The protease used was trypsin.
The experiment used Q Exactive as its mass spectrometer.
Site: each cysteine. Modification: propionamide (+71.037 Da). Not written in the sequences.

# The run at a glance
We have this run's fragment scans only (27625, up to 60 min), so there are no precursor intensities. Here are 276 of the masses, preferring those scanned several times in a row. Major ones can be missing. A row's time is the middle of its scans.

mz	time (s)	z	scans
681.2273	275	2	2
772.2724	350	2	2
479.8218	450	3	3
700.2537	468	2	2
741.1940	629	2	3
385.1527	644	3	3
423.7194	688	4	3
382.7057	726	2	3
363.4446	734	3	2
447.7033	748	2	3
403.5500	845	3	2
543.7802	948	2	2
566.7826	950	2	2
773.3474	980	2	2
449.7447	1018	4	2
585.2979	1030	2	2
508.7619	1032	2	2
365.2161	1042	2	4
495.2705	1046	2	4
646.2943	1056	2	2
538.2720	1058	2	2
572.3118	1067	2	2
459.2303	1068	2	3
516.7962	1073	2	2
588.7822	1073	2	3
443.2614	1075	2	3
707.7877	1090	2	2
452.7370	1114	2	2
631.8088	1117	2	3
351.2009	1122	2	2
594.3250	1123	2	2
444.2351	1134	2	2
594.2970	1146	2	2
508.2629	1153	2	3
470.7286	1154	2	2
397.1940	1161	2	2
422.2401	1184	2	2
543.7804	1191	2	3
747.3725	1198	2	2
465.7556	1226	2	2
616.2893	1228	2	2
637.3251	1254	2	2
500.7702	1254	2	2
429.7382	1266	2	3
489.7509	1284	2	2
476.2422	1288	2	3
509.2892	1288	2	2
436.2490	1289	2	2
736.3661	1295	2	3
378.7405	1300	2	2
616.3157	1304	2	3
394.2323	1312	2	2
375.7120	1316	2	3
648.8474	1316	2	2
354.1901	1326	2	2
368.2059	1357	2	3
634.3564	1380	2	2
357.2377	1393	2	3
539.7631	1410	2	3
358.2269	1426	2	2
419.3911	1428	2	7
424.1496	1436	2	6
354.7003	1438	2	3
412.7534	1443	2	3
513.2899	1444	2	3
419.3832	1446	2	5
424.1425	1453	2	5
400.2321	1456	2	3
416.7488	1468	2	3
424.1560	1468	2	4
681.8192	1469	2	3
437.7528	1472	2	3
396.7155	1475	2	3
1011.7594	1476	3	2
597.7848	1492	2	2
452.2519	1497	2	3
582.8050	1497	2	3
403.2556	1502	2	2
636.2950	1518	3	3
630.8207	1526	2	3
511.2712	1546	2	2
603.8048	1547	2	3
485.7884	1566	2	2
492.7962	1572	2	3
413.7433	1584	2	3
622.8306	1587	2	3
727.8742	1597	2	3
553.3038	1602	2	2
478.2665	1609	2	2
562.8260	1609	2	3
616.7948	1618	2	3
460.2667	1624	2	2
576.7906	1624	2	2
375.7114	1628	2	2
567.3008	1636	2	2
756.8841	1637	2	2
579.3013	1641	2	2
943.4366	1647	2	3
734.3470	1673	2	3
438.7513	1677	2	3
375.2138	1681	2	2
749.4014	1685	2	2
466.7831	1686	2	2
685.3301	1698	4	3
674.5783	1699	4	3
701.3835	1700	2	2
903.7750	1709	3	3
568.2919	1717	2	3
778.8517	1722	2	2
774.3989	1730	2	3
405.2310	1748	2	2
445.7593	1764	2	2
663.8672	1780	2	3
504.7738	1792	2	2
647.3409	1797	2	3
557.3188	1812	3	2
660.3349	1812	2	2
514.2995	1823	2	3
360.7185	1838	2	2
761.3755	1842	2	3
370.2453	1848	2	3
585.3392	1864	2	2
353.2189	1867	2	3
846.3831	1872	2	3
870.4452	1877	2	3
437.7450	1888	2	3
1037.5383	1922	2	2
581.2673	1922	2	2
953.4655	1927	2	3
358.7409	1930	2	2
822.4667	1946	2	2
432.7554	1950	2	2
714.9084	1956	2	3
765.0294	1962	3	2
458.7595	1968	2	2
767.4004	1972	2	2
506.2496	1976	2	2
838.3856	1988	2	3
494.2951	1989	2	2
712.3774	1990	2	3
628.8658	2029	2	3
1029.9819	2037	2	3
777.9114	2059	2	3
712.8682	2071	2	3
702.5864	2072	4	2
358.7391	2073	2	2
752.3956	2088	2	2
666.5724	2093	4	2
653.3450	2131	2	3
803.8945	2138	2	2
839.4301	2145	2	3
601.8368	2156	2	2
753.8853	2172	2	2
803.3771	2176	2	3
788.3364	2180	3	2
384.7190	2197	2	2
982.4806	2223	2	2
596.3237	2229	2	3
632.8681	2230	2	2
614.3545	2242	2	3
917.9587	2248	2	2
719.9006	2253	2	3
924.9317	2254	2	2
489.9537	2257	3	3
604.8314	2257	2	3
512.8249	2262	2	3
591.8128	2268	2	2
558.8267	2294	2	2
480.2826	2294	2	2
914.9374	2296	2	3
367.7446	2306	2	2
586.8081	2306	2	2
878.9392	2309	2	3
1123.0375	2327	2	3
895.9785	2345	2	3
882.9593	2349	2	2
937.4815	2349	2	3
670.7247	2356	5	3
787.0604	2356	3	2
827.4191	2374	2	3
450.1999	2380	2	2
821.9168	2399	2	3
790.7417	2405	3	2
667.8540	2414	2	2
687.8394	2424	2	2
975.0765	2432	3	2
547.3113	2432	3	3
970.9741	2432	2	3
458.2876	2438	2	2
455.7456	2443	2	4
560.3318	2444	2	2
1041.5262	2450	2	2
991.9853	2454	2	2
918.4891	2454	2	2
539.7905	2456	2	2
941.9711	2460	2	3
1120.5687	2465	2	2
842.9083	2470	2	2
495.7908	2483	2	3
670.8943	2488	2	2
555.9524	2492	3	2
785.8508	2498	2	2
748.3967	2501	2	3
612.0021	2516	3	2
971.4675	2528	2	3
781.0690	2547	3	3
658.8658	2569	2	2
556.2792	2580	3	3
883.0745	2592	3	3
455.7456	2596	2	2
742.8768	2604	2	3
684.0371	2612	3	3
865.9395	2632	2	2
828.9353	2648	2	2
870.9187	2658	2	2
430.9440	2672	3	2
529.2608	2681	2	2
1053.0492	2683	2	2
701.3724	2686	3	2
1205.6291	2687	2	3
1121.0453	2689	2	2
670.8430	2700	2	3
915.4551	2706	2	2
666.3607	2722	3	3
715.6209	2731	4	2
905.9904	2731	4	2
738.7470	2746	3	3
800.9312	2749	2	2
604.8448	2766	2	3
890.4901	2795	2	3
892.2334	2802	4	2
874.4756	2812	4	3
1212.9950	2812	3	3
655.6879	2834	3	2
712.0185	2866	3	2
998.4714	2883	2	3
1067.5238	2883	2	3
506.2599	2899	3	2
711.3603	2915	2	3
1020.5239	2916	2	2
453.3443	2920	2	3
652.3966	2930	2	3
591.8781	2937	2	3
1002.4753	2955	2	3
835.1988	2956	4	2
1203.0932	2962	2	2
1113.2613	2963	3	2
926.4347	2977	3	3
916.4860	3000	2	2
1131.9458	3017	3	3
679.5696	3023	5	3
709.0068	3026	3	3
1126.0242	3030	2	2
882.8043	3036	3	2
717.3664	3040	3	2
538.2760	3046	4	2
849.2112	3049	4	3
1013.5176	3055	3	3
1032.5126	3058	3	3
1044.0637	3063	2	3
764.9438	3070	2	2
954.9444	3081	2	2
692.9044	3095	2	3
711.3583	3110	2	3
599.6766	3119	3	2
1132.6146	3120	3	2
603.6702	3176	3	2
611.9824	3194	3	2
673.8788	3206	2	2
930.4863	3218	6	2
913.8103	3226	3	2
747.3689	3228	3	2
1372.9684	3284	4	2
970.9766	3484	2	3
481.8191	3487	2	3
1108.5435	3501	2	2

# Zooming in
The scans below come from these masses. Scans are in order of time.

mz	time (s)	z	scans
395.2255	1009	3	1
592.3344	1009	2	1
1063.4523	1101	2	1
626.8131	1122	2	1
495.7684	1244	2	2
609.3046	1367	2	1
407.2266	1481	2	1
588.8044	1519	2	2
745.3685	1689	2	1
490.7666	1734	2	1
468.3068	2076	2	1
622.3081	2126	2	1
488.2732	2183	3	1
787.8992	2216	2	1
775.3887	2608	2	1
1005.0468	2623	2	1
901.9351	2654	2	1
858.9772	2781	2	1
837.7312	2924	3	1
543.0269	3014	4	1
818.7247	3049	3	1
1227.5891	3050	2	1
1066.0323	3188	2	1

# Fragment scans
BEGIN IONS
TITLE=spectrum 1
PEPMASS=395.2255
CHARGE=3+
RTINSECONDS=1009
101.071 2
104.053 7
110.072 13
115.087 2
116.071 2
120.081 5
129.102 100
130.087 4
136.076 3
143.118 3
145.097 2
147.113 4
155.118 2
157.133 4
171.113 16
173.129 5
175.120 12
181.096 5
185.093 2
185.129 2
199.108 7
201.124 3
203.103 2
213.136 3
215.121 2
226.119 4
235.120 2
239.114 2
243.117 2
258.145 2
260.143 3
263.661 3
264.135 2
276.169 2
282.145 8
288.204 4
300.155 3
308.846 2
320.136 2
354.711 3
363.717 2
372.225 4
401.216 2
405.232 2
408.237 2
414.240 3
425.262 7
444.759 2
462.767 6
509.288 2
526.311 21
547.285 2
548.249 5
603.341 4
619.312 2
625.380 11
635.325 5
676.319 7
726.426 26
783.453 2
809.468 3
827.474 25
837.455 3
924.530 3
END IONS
Peptide call: MKPTTVTHLR, probability 0.98
Matched peaks: 726.426 = y6 | 827.474 = y7 | 526.311 = y4 | 171.113 = PT-CO internal | 110.072 = immonium H | 175.120 = y1 | 625.380 = y5 | 282.145 = PTT-H2O internal | 199.108 = PT internal | 425.262 = y3 | 104.053 = immonium M | 462.767 = y8++ | 173.129 = TV-CO internal | 181.096 = PT-H2O internal | 288.204 = y2 | 354.711 = y6-H2O++ | 201.124 = TV internal | 414.240 = y7++ | 260.143 = b2 | 213.136 = y3++ | 924.530 = y8 | 809.468 = y7-H2O | 263.661 = y4++ | 300.155 = PTT internal | 308.846 = y8+++ | 239.114 = TH internal | 363.717 = y6++ | 405.232 = y7-H2O++ | 243.117 = b2-NH3 | 408.237 = y3-NH3 | 509.288 = y4-NH3 | 185.093 = TT-H2O internal | 203.103 = TT internal

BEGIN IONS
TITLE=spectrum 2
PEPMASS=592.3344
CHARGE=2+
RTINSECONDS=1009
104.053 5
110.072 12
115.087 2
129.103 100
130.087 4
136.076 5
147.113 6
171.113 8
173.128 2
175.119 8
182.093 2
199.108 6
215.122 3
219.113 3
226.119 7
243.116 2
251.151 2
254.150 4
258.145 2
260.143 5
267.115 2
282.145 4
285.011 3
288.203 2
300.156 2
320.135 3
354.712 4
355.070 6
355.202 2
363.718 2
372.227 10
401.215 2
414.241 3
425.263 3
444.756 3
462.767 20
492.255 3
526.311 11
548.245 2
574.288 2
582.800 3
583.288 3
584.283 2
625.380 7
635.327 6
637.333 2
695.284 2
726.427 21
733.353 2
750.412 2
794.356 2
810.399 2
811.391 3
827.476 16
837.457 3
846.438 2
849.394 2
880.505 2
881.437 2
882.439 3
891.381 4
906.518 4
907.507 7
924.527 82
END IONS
Same neutral mass as scan 1, in a different charge state and at about the same time. The peaks in common include scan 1's y4, y5, y6, y6++, y7, y7++, y8 and y8++.
Peptide call: MKPTTVTHLR, probability 0.99
Matched peaks: 924.527 = y8 | 726.427 = y6 | 462.767 = y8++ | 827.476 = y7 | 110.072 = immonium H | 526.311 = y4 | 171.113 = PT-CO internal | 175.119 = y1 | 625.380 = y5 | 907.507 = y8-NH3 | 199.108 = PT internal | 260.143 = b2 | 104.053 = immonium M | 354.712 = y6-H2O++ | 282.145 = PTT-H2O internal | 906.518 = y8-H2O | 414.241 = y7++ | 425.263 = y3 | 355.202 = y6-NH3++ | 288.203 = y2 | 363.718 = y6++ | 251.151 = HL internal | 300.156 = PTT internal | 637.333 = PTTVTH internal | 243.116 = b2-NH3

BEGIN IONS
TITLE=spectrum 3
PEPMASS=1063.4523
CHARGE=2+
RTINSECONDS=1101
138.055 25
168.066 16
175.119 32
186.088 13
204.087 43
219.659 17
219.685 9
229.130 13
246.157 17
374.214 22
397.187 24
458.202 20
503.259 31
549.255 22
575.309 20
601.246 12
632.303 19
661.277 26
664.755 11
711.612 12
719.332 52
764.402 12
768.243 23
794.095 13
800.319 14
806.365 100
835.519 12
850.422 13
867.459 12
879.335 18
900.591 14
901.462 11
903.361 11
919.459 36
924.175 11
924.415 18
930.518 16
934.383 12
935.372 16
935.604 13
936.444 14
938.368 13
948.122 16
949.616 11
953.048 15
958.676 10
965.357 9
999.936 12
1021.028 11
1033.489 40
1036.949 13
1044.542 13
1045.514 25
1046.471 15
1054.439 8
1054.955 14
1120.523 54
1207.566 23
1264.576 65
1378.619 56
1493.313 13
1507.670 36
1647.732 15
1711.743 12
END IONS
Peptide call: GAGAGTGM(ox)ENGSSNLSSEEQAR, probability 0.99
Matched peaks: 806.365 = y7 | 1264.576 = y12 | 1378.619 = y13 | 1120.523 = y10 | 719.332 = y6 | 1033.489 = y9 | 919.459 = y8 | 1507.670 = y14 | 175.119 = y1 | 503.259 = y4 | 397.187 = b6-H2O | 1207.566 = y11 | 374.214 = y3 | 632.303 = y5 | 246.157 = y2 | 1647.732 = y16-CH4SO | 1054.955 = parent-NH3++ | 186.088 = b3 | 229.130 = y2-NH3 | 1711.743 = y16 | 601.246 = b8-H2O | 1054.439 = parent-H2O++

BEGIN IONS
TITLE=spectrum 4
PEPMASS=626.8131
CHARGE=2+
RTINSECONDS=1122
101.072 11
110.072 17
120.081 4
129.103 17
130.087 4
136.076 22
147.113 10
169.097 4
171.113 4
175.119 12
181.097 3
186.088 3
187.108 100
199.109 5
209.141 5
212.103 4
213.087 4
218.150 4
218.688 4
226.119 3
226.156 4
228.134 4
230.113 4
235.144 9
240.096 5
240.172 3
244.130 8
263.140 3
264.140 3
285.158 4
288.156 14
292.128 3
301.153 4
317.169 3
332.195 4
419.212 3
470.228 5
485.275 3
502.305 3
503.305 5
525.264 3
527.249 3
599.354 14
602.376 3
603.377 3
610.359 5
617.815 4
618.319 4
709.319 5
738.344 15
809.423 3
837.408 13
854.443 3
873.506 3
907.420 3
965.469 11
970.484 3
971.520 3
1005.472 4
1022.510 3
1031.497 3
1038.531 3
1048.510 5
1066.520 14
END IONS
Peptide call: KPEDGPNVQTPA, probability 0.99
Matched peaks: 187.108 = y2 | 738.344 = b7 | 1066.520 = b10 | 288.156 = y3 | 837.408 = b8 | 965.469 = b9 | 101.072 = immonium Q | 1048.510 = b10-H2O | 199.109 = TP internal | 470.228 = b4 | 171.113 = TP-CO internal | 169.097 = y2-H2O | 212.103 = PN internal | 228.134 = VQ internal | 230.113 = QT internal | 226.156 = b2 | 618.319 = parent-H2O++ 13C | 617.815 = parent-H2O++ | 181.097 = TP-H2O internal | 527.249 = b5 | 419.212 = b8++ | 809.423 = a8 | 1038.531 = a10

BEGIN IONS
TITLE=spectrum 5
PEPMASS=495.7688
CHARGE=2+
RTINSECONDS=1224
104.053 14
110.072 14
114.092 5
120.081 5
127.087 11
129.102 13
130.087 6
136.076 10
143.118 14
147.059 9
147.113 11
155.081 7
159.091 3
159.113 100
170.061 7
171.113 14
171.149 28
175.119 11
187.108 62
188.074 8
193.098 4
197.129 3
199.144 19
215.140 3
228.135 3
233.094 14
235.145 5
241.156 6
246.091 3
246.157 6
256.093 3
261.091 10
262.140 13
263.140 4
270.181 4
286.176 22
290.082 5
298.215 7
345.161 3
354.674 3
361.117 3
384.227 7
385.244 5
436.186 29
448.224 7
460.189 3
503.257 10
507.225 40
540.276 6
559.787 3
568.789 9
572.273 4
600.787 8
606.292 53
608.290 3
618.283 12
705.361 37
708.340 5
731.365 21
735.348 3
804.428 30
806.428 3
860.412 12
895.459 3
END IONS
Peptide call: SVVVVACDK, probability 0.99
Matched peaks: 159.113 = a2 | 187.108 = b2 | 606.292 = y5 | 507.225 = y4 | 705.361 = y6 | 804.428 = y7 | 436.186 = y3 | 171.149 = VV-CO internal | 286.176 = b3 | 199.144 = VV internal | 143.118 = VA-CO internal | 171.113 = VA internal | 129.102 = y1-H2O | 262.140 = y2 | 147.113 = y1 | 298.215 = VVV internal | 130.087 = y1-NH3 | 290.082 = CD internal | 385.244 = b4 | 270.181 = VVA internal | 345.161 = VAC internal | 460.189 = VACD internal | 246.091 = AC internal | 361.117 = ACD internal

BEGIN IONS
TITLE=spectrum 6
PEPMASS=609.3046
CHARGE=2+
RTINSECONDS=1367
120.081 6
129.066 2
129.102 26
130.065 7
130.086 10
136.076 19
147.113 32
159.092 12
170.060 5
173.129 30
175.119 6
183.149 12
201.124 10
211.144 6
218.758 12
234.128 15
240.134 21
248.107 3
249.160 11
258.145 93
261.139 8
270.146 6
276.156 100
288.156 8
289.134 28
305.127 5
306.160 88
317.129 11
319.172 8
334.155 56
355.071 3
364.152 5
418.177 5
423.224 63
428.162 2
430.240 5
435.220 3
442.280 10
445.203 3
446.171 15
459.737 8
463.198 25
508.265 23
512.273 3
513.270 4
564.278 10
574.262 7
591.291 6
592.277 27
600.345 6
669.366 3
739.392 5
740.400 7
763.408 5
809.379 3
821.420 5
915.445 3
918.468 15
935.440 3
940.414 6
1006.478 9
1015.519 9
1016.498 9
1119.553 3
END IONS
Peptide call: NSPPTYDGPIR picked at isotope +1, probability 0.80
Matched peaks: 508.265 = y9++ | 136.076 = immonium Y | 918.468 = y8 | 442.280 = y4 | 1015.519 = y9 | 459.737 = y8++ | 175.119 = y1 | 821.420 = y7

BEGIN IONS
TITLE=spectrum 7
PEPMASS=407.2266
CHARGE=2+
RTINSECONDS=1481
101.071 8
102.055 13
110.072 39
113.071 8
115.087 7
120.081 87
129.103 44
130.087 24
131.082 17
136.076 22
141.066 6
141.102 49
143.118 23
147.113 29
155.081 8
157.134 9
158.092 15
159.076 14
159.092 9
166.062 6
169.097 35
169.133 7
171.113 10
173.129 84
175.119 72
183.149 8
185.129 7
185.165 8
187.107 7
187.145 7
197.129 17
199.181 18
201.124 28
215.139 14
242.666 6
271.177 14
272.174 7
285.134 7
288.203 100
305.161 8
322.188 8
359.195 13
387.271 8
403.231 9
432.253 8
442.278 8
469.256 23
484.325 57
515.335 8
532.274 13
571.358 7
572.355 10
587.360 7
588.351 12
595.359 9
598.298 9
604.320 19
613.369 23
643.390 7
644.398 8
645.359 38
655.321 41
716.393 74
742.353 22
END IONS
Peptide call: PALDELR, probability 0.50; PAIDELR, probability 0.50
Matched peaks (top candidate): 288.203 = y2 | 716.393 = y6 | 175.119 = y1 | 141.102 = a2 | 645.359 = y5 | 169.097 = b2 | 158.092 = y1-NH3 | 271.177 = y2-NH3 | 102.055 = immonium E | 532.274 = y4

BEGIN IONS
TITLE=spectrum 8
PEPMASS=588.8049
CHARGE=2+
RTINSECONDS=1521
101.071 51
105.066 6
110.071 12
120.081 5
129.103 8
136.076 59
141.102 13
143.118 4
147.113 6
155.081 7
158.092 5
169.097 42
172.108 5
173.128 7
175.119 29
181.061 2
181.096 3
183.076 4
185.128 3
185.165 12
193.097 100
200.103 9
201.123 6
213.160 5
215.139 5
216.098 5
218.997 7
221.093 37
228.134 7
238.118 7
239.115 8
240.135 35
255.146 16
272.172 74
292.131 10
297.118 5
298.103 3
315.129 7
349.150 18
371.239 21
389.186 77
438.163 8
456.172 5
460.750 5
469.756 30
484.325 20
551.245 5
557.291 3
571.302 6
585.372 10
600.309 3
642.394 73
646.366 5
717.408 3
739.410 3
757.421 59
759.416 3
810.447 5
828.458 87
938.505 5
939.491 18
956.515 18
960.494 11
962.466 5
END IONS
Peptide call: GYQADGTLVPR, probability 0.99
Matched peaks: 193.097 = a2 | 828.458 = y8 | 272.172 = y2 | 642.394 = y6 | 757.421 = y7 | 136.076 = immonium Y | 101.071 = immonium Q | 221.093 = b2 | 469.756 = y9-H2O++ | 175.119 = y1 | 371.239 = y3 | 484.325 = y4 | 939.491 = y9-NH3 | 956.515 = y9 | 349.150 = b3 | 255.146 = y2-NH3 | 185.165 = LV-CO internal | 292.131 = YQ internal | 585.372 = y5 | 200.103 = QA internal | 315.129 = QAD internal | 213.160 = LV internal | 215.139 = TL internal | 172.108 = QA-CO internal | 810.447 = y8-H2O | 938.505 = y9-H2O | 158.092 = y1-NH3 | 739.410 = y7-H2O

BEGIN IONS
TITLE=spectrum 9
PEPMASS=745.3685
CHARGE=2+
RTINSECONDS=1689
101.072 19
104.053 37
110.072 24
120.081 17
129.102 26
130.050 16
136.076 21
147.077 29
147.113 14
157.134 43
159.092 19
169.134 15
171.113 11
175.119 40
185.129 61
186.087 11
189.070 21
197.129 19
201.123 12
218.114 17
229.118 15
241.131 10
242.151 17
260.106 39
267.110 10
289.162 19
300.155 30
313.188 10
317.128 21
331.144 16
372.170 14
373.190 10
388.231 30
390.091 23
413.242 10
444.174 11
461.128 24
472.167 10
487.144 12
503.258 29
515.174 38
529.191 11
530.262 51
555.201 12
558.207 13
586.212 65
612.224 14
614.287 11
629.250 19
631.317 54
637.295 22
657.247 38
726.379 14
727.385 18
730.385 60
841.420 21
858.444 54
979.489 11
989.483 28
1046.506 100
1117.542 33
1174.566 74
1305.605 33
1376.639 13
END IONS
Peptide call: IAMGAGMQVQDVNR, probability 0.99
Matched peaks: 1046.506 = y9 | 1174.566 = y11 | 185.129 = b2 | 730.385 = y6 | 631.317 = y5 | 858.444 = y7 | 157.134 = a2 | 175.119 = y1 | 260.106 = MQ internal | 104.053 = immonium M | 1117.542 = y10 | 1305.605 = y12 | 388.231 = y3 | 503.258 = y4 | 989.483 = y8 | 189.070 = MG internal | 317.128 = GMQ internal | 101.072 = immonium Q | 289.162 = y2 | 331.144 = AMGA internal | 1376.639 = y13 | 186.087 = GAG internal | 373.190 = b4

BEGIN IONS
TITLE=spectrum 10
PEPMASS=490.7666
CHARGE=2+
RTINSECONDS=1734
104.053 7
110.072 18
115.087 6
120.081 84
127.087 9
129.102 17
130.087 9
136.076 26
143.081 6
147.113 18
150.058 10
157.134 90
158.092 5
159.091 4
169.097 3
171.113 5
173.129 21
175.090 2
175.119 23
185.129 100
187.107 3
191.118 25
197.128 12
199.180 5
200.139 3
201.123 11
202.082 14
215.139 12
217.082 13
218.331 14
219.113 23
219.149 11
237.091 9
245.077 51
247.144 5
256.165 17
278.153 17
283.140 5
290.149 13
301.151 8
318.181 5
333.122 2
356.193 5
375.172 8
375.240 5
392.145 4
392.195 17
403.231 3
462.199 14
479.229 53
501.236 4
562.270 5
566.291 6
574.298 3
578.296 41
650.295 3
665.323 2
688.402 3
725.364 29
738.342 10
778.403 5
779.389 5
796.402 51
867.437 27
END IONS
Peptide call: LAAFVSNMK, probability 0.99
Matched peaks: 185.129 = b2 | 157.134 = a2 | 120.081 = immonium F | 479.229 = y4 | 796.402 = y7 | 578.296 = y5 | 725.364 = y6 | 867.437 = y8 | 191.118 = AF-CO internal | 219.113 = AF internal | 147.113 = y1 | 129.102 = y1-H2O | 278.153 = y2 | 256.165 = b3 | 392.195 = y3 | 202.082 = SN internal | 462.199 = y4-NH3 | 290.149 = AAF internal | 219.149 = FV-CO internal | 130.087 = y1-NH3 | 375.172 = y3-NH3 | 301.151 = VSN internal | 104.053 = immonium M | 143.081 = AA internal | 115.087 = AA-CO internal | 318.181 = AFV internal | 247.144 = FV internal | 375.240 = a4 | 283.140 = VSN-H2O internal | 169.097 = VS-H2O internal | 187.107 = VS internal | 403.231 = b4 | 333.122 = SNM internal

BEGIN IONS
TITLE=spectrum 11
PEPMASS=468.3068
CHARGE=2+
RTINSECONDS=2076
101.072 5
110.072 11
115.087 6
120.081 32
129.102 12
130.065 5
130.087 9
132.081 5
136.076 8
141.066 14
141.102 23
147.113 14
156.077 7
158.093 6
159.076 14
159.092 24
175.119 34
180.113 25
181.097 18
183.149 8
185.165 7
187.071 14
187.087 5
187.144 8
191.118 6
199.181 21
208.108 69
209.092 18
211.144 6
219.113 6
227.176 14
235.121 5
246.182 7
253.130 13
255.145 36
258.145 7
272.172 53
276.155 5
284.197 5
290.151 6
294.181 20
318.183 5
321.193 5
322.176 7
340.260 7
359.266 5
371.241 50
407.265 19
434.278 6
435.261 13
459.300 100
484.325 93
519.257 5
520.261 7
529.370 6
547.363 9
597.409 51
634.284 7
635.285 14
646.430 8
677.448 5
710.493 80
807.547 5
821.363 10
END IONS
Peptide call: QPLLLVPR, probability 0.99
Matched peaks: 459.300 = parent-H2O++ | 484.325 = y4 | 710.493 = y6 | 208.108 = b2-H2O | 272.172 = y2 | 597.409 = y5 | 371.241 = y3 | 255.145 = y2-NH3 | 175.119 = y1 | 199.181 = LL-CO internal | 209.092 = b2-NH3 | 227.176 = LL internal | 435.261 = b4-NH3 | 547.363 = b5-H2O | 183.149 = PL-CO internal | 646.430 = b6-H2O | 322.176 = b3-NH3 | 340.260 = LLL internal | 211.144 = PL internal | 434.278 = b4-H2O | 158.093 = y1-NH3 | 321.193 = b3-H2O | 101.072 = a1 | 807.547 = y7

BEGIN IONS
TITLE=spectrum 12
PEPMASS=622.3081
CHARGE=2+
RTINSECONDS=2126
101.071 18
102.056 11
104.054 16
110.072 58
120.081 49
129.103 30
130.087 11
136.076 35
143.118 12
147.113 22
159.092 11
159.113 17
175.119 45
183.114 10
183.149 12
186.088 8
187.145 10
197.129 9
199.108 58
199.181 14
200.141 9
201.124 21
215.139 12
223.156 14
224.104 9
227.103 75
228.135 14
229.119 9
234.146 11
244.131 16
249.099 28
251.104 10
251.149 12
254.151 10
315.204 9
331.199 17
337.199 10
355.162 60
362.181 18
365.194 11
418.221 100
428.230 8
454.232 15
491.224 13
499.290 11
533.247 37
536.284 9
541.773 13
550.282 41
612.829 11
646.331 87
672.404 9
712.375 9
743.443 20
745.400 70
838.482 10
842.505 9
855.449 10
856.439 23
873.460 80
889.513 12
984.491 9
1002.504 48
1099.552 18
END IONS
Peptide call: GSPEQVIDGWR, probability 0.99
Matched peaks: 418.221 = y3 | 646.331 = y5 | 873.460 = y7 | 227.103 = PE internal | 745.400 = y6 | 355.162 = PEQ internal | 199.108 = PE-CO internal | 1002.504 = y8 | 175.119 = y1 | 550.282 = y9++ | 533.247 = y4 | 856.439 = y7-NH3 | 201.124 = ID-CO internal | 101.071 = immonium Q | 1099.552 = y9 | 454.232 = PEQV internal | 228.135 = QV internal | 541.773 = y9-NH3++ | 102.056 = immonium E | 159.092 = immonium W | 855.449 = y7-H2O | 984.491 = y8-H2O | 224.104 = b3-H2O | 229.119 = ID internal | 200.141 = QV-CO internal | 428.230 = y7-H2O++

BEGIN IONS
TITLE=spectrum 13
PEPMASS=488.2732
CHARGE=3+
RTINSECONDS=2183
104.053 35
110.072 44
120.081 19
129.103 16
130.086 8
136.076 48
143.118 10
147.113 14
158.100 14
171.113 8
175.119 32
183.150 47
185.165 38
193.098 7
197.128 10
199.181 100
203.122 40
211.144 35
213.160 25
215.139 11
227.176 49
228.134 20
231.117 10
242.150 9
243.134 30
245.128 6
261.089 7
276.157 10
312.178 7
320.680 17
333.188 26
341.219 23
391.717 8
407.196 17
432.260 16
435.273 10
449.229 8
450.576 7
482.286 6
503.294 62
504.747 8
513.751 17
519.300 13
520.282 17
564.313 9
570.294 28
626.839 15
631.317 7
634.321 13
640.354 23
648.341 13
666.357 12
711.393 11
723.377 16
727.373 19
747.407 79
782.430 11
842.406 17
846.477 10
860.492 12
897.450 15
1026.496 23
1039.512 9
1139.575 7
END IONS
Peptide call: LPLIEDAAHAVGTR, probability 0.99
Matched peaks: 503.294 = y5 | 183.150 = a2 | 110.072 = immonium H | 211.144 = b2 | 175.119 = y1 | 570.294 = y11++ | 333.188 = y3 | 1026.496 = y10 | 640.354 = y6 | 228.134 = AVG internal | 513.751 = y10++ | 320.680 = y6++ | 432.260 = y4 | 897.450 = y9 | 626.839 = y12++ | 666.357 = y13-H2O++ | 782.430 = y8 | 711.393 = y7 | 504.747 = y10-H2O++ | 391.717 = y8++ | 449.229 = y9++ | 450.576 = y13+++ | 1139.575 = y11
Likely co-fragmented peptide: MVIDLGMAK (2+), giving 147.113 = y1 | 231.117 = b2 | 519.300 = y5 | 634.321 = y6 | 747.407 = y7 | 846.477 = y8

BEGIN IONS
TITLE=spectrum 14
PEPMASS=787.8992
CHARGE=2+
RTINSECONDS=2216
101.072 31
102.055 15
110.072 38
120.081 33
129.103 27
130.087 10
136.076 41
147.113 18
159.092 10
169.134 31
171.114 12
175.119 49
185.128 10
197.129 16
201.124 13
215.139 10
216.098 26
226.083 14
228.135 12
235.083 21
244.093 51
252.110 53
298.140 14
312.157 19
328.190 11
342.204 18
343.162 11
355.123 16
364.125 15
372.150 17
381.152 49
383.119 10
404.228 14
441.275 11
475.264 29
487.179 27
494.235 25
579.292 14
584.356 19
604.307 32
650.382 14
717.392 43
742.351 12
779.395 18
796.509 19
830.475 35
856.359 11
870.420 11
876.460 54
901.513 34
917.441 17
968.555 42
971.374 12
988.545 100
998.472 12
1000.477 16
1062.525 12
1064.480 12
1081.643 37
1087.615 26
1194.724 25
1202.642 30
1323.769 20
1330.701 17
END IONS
Peptide call: NEQDVSALLEAGATR picked at isotope +1, probability 0.99
Matched peaks: 988.545 = y10 | 244.093 = b2 | 175.119 = y1 | 717.392 = y7 | 830.475 = y8 | 901.513 = y9 | 604.307 = y6 | 101.072 = immonium Q | 1202.642 = y12 | 475.264 = y5 | 487.179 = b4 | 216.098 = a2 | 1087.615 = y11 | 372.150 = b3 | 1330.701 = y13 | 355.123 = b3-NH3 | 102.055 = immonium E | 226.083 = b2-H2O | 404.228 = y4 | 343.162 = QDV internal

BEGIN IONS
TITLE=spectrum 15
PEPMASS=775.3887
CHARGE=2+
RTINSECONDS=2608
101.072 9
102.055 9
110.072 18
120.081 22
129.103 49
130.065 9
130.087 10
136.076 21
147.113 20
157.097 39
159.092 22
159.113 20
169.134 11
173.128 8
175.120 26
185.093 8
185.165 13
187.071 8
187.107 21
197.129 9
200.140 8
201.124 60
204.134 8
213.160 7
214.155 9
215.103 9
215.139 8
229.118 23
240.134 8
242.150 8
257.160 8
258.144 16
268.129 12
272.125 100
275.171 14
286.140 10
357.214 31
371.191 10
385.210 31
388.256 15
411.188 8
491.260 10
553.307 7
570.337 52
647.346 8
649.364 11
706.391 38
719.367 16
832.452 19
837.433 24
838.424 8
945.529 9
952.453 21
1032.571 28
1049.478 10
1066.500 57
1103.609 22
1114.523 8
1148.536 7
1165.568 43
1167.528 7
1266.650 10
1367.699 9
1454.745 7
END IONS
Peptide call: GVDIVNDMGGGFLQK, probability 0.99
Matched peaks: 272.125 = b3 | 201.124 = DI-CO internal | 1066.500 = y10 | 129.103 = a2 | 1165.568 = y11 | 157.097 = b2 | 706.391 = y7 | 357.214 = a4 | 385.210 = b4 | 837.433 = y8 | 229.118 = DI internal | 120.081 = immonium F | 952.453 = y9 | 187.107 = VD-CO internal | 147.113 = y1 | 258.144 = y2-NH3 | 388.256 = y3 | 275.171 = y2 | 185.165 = IV-CO internal | 649.364 = y6 | 1049.478 = y10-NH3 | 130.087 = y1-NH3 | 214.155 = LQ-CO internal | 101.072 = immonium Q | 215.103 = VD internal | 242.150 = LQ internal | 257.160 = y2-H2O | 213.160 = IV internal | 1148.536 = y11-NH3

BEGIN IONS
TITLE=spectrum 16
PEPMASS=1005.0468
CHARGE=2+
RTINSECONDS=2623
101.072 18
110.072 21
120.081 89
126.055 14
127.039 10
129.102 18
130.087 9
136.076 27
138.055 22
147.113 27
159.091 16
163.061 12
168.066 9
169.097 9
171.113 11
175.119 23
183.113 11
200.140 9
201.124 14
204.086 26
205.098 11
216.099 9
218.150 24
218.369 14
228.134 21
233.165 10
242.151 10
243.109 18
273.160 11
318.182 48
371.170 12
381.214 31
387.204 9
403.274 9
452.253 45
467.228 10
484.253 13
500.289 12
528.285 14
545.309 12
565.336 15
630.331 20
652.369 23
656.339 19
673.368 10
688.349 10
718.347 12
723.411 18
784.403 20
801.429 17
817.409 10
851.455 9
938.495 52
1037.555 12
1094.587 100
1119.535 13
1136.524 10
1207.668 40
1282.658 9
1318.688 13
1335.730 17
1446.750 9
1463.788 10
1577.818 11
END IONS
Peptide call: IGFLNQQIGVSQASIAYAK picked at isotope +1, probability 0.99
Matched peaks: 1094.587 = y11 | 120.081 = immonium F | 938.495 = y9 | 318.182 = b3 | 452.253 = y4 | 1207.668 = y12 | 381.214 = y3 | 147.113 = y1 | 136.076 = immonium Y | 218.150 = y2 | 652.369 = y6 | 228.134 = LN internal | 784.403 = b7-NH3 | 656.339 = b6-NH3 | 129.102 = y1-H2O | 723.411 = y7 | 101.072 = immonium Q | 243.109 = NQ internal | 801.429 = b7 | 1335.730 = y13 | 565.336 = y5 | 201.124 = y2-NH3 | 528.285 = b5-NH3 | 484.253 = LNQQ internal | 545.309 = b5 | 1037.555 = y10 | 371.170 = NQQ internal | 171.113 = b2 | 1577.818 = y15 | 205.098 = GF internal | 242.151 = QI internal | 673.368 = b6 | 1463.788 = y14 | 216.099 = SQ internal | 130.087 = y1-NH3 | 200.140 = y2-H2O | 1446.750 = y14-NH3

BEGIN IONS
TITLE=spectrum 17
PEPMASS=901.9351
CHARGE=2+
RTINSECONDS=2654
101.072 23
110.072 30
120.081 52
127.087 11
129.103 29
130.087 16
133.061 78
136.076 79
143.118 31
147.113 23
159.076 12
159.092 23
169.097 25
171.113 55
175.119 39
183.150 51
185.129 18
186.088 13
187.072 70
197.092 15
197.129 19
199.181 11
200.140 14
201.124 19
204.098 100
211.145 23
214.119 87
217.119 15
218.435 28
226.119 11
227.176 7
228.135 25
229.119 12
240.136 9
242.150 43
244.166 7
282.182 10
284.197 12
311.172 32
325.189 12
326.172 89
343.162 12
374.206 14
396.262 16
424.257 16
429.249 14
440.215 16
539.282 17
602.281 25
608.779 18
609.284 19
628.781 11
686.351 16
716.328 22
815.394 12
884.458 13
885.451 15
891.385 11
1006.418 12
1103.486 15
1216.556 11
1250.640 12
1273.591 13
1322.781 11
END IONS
Peptide call: VNPIDFENSEGNLGLAN, probability 0.99
Matched peaks: 204.098 = y2 | 326.172 = PID internal | 214.119 = b2 | 133.061 = y1 | 187.072 = y2-NH3 | 120.081 = immonium F | 242.150 = GLA internal | 311.172 = b3 | 602.281 = PIDFE internal | 716.328 = PIDFEN internal | 539.282 = b5 | 424.257 = b4 | 686.351 = b6 | 440.215 = NPID internal | 396.262 = a4 | 197.092 = b2-NH3 | 374.206 = y4 | 186.088 = y2-H2O | 815.394 = b7 | 284.197 = LGL internal | 325.189 = NPI internal

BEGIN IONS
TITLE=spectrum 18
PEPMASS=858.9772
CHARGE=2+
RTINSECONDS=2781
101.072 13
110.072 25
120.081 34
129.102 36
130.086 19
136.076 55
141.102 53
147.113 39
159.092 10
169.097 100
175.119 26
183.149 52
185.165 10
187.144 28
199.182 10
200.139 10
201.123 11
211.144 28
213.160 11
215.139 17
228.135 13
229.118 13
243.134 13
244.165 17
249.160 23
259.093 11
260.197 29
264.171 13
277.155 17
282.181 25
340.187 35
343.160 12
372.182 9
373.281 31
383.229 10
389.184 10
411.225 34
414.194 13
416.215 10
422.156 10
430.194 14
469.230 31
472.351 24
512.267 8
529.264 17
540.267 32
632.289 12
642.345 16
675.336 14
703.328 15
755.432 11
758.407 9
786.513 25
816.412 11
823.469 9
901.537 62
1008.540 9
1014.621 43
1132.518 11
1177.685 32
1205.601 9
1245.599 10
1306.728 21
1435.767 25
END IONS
Peptide call: APIEEYLN(deam)SNIVLLK, probability 0.95
Matched peaks: 169.097 = b2 | 901.537 = y8 | 136.076 = immonium Y | 141.102 = a2 | 183.149 = PI-CO internal | 1014.621 = y9 | 147.113 = y1 | 129.102 = y1-H2O | 340.187 = PIE internal | 411.225 = b4 | 540.267 = b5 | 1177.685 = y10 | 373.281 = y3 | 469.230 = PIEE internal | 260.197 = y2 | 211.144 = PI internal | 1435.767 = y12 | 282.181 = b3 | 786.513 = y7 | 472.351 = y4 | 249.160 = YL-CO internal | 1306.728 = y11 | 130.086 = y1-NH3 | 215.139 = IE-CO internal | 277.155 = YL internal | 703.328 = b6 | 675.336 = a6 | 430.194 = LN(deam)SN internal | 229.118 = LN(deam) internal | 264.171 = b3-H2O | 243.134 = IE internal | 228.135 = NI internal | 632.289 = PIEEY internal | 259.093 = EE internal | 201.123 = LN(deam)-CO internal | 1132.518 = b10 | 816.412 = b7 | 213.160 = IV internal | 422.156 = EEY internal | 200.139 = NI-CO internal | 1245.599 = b11 | 185.165 = IV-CO internal | 383.229 = a4

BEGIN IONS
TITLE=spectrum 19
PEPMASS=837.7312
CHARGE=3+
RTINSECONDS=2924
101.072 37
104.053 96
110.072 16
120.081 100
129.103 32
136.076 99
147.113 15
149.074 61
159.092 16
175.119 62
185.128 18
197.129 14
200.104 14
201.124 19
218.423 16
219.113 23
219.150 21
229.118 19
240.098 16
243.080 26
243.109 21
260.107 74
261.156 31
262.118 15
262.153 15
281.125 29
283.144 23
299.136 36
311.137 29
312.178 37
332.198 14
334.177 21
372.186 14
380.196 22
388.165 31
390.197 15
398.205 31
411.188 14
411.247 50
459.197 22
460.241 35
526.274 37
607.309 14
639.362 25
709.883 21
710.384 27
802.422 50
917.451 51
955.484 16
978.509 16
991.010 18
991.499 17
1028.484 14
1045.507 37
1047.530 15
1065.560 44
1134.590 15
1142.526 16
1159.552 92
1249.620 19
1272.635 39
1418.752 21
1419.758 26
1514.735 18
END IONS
Peptide call: MQQALDYFNQLNQDYLDVHR, probability 0.99
Matched peaks: 120.081 = immonium F | 136.076 = immonium Y | 104.053 = immonium M | 1159.552 = y9 | 260.107 = b2 | 175.119 = y1 | 917.451 = y7 | 411.247 = y3 | 802.422 = y6 | 1272.635 = y10 | 101.072 = immonium Q | 312.178 = y2 | 526.274 = y4 | 1045.507 = y8 | 388.165 = b3 | 311.137 = YF internal | 243.080 = b2-NH3 | 639.362 = y5 | 283.144 = YF-CO internal | 243.109 = NQ internal | 229.118 = LD internal | 201.124 = LD-CO internal | 1514.735 = y12 | 185.128 = AL internal | 110.072 = immonium H | 1142.526 = y9-NH3 | 262.118 = FN internal | 200.104 = QA internal | 1028.484 = y8-NH3

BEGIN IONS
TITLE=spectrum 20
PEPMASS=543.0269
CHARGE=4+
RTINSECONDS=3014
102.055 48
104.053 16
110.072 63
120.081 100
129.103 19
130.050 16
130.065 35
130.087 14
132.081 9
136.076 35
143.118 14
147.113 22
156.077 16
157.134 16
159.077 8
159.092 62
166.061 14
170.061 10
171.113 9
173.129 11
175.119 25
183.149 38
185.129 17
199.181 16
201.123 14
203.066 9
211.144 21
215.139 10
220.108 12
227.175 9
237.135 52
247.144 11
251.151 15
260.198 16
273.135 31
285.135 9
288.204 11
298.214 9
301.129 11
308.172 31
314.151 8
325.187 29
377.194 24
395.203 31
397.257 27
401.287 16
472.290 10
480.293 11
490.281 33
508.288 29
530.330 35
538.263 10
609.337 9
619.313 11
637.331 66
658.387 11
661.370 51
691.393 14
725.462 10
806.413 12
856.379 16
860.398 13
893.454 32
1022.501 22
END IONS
Peptide call: VHASIEPLNWESDFFHLK, probability 0.99
Matched peaks: 120.081 = immonium F | 637.331 = b6 | 110.072 = immonium H | 159.092 = immonium W | 237.135 = b2 | 102.055 = immonium E | 183.149 = PL-CO internal | 490.281 = b5-H2O | 893.454 = y7 | 395.203 = b4 | 308.172 = b3 | 273.135 = NW-CO internal | 325.187 = PLN internal | 508.288 = b5 | 397.257 = y3 | 377.194 = b4-H2O | 147.113 = y1 | 1022.501 = y8 | 211.144 = PL internal | 129.103 = y1-H2O | 260.198 = y2 | 251.151 = HL internal | 201.123 = SI internal | 130.087 = y1-NH3 | 691.393 = y5 | 806.413 = y6 | 173.129 = SI-CO internal | 301.129 = NW internal | 480.293 = a5 | 203.066 = SD internal | 609.337 = a6 | 285.135 = FH internal | 159.077 = AS internal

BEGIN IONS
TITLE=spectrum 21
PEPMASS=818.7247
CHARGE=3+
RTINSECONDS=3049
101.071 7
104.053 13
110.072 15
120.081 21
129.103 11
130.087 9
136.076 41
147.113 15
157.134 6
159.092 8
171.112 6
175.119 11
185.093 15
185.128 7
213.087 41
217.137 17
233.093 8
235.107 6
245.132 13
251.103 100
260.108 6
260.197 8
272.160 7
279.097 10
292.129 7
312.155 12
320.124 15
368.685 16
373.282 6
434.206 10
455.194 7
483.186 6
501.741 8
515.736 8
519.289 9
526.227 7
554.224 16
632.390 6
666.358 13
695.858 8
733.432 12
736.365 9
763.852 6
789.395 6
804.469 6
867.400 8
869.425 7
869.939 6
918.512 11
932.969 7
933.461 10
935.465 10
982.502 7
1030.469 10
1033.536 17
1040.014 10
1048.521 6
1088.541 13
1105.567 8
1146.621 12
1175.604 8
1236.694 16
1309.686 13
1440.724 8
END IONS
Peptide call: DYPDVSLSHMYIDNATMQLIK, probability 0.90
Matched peaks: 251.103 = a2 | 213.087 = PD internal | 136.076 = immonium Y | 1033.536 = y9 | 185.093 = PD-CO internal | 147.113 = y1 | 110.072 = immonium H | 1088.541 = y19++ | 104.053 = immonium M | 1309.686 = y11 | 312.155 = PDV internal | 1146.621 = y10 | 733.432 = y6 | 918.512 = y8 | 129.103 = y1-H2O | 279.097 = b2 | 1040.014 = y18++ | 130.087 = y1-NH3 | 260.197 = y2 | 1440.724 = y12 | 982.502 = y17++ | 101.071 = immonium Q | 932.969 = y16++ | 373.282 = y3 | 789.395 = y13++ | 804.469 = y7 | 260.108 = MQ internal

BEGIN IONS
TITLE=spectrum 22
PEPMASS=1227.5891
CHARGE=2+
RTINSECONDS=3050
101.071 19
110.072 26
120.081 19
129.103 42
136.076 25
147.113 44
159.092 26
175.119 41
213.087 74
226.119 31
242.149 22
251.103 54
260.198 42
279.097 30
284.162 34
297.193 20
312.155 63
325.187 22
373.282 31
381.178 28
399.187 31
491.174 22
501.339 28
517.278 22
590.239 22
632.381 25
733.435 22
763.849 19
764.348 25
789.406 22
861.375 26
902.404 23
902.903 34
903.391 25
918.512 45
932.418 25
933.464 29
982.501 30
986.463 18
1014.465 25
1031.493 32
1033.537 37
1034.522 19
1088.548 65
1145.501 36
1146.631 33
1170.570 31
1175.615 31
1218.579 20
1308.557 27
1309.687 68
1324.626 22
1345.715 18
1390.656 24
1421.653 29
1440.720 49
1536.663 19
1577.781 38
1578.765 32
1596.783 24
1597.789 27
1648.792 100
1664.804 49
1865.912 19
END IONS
The same neutral mass as scan 21, in a different charge state and at about the same time. The peaks in common include scan 21's y8, y9, y10, y11, y12, y13++, y17++ and y19++.
Peptide call: DYPDVSLSHMYIDNATMQLIK, probability 0.99
Matched peaks: 213.087 = PD internal | 1309.687 = y11 | 1088.548 = y19++ | 312.155 = PDV internal | 251.103 = a2 | 1664.804 = y14 | 1440.720 = y12 | 918.512 = y8 | 147.113 = y1 | 129.103 = y1-H2O | 260.198 = y2 | 1577.781 = y13 | 1033.537 = y9 | 1145.501 = b10 | 902.903 = b16-H2O++ | 1146.631 = y10 | 1031.493 = y18-NH3++ | 399.187 = PDVS internal | 373.282 = y3 | 279.097 = b2 | 982.501 = y17++ | 1421.653 = b12 | 501.339 = y4 | 1308.557 = b11 | 110.072 = immonium H | 861.375 = b15++ | 632.381 = y5 | 903.391 = b16-NH3++ | 136.076 = immonium Y | 1014.465 = b9 | 789.406 = y13++ | 491.174 = b4 | 733.435 = y6 | 242.149 = QL internal | 590.239 = b5 | 1218.579 = parent-H2O++ | 1536.663 = b13 | 101.071 = immonium Q | 986.463 = a9

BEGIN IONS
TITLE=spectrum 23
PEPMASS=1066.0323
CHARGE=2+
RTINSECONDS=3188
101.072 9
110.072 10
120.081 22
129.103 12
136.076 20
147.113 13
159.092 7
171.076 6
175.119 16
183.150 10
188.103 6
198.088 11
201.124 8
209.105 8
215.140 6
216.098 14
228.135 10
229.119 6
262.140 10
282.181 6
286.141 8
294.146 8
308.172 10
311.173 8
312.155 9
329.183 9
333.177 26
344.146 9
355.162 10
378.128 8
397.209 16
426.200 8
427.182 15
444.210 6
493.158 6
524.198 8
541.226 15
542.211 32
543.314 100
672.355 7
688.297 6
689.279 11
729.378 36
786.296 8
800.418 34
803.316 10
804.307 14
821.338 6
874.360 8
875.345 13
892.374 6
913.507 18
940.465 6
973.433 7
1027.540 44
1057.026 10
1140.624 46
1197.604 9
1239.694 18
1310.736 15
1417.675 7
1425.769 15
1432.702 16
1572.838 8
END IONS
Peptide call: QSLDDFDAVINLAGEPIADK, probability 0.99
Matched peaks: 543.314 = y5 | 1140.624 = y11 | 1027.540 = y10 | 729.378 = y7 | 800.418 = y8 | 542.211 = b5-NH3 | 333.177 = y3 | 120.081 = immonium F | 1239.694 = y12 | 913.507 = y9 | 397.209 = GEPI internal | 1425.769 = y14 | 541.226 = b5-H2O | 1310.736 = y13 | 427.182 = b4-NH3 | 804.307 = b7-NH3 | 216.098 = b2 | 875.345 = b8-NH3 | 147.113 = y1 | 129.103 = y1-H2O | 198.088 = b2-H2O | 689.279 = b6-NH3 | 355.162 = AGEP internal | 803.316 = b7-H2O | 1057.026 = parent-H2O++ | 228.135 = IN internal | 262.140 = y2 | 101.072 = a1 | 344.146 = LDD internal | 312.155 = b3-NH3 | 329.183 = b3 | 874.360 = b8-H2O | 426.200 = b4-H2O | 311.173 = b3-H2O | 286.141 = DAV internal | 201.124 = SL internal | 378.128 = DDF internal | 1572.838 = y15 | 973.433 = b9-H2O | 672.355 = y6 | 282.181 = PIA internal | 444.210 = b4 | 229.119 = LD internal | 188.103 = a2 | 493.158 = DDFD internal | 892.374 = b8 | 821.338 = b7 | 688.297 = b6-H2O

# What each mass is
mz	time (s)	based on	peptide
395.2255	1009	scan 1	MKPTTVTHLR
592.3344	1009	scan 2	MKPTTVTHLR
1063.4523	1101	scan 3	GAGAGTGM(ox)ENGSSNLSSEEQAR
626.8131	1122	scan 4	KPEDGPNVQTPA
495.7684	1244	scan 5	SVVVVACDK
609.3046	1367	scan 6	NSPPTYDGPIR picked at isotope +1 (uncertain)
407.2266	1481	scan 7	PALDELR (I or L uncertain)
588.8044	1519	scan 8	GYQADGTLVPR
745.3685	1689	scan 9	IAMGAGMQVQDVNR
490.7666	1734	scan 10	LAAFVSNMK
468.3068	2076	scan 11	QPLLLVPR
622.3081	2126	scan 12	GSPEQVIDGWR
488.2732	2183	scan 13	LPLIEDAAHAVGTR
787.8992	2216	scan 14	NEQDVSALLEAGATR picked at isotope +1
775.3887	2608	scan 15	GVDIVNDMGGGFLQK
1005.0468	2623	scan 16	IGFLNQQIGVSQASIAYAK picked at isotope +1
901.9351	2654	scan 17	VNPIDFENSEGNLGLAN
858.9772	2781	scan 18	APIEEYLN(deam)SNIVLLK
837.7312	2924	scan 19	MQQALDYFNQLNQDYLDVHR
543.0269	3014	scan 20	VHASIEPLNWESDFFHLK
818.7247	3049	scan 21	DYPDVSLSHMYIDNATMQLIK
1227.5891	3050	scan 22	DYPDVSLSHMYIDNATMQLIK
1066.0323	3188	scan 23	QSLDDFDAVINLAGEPIADK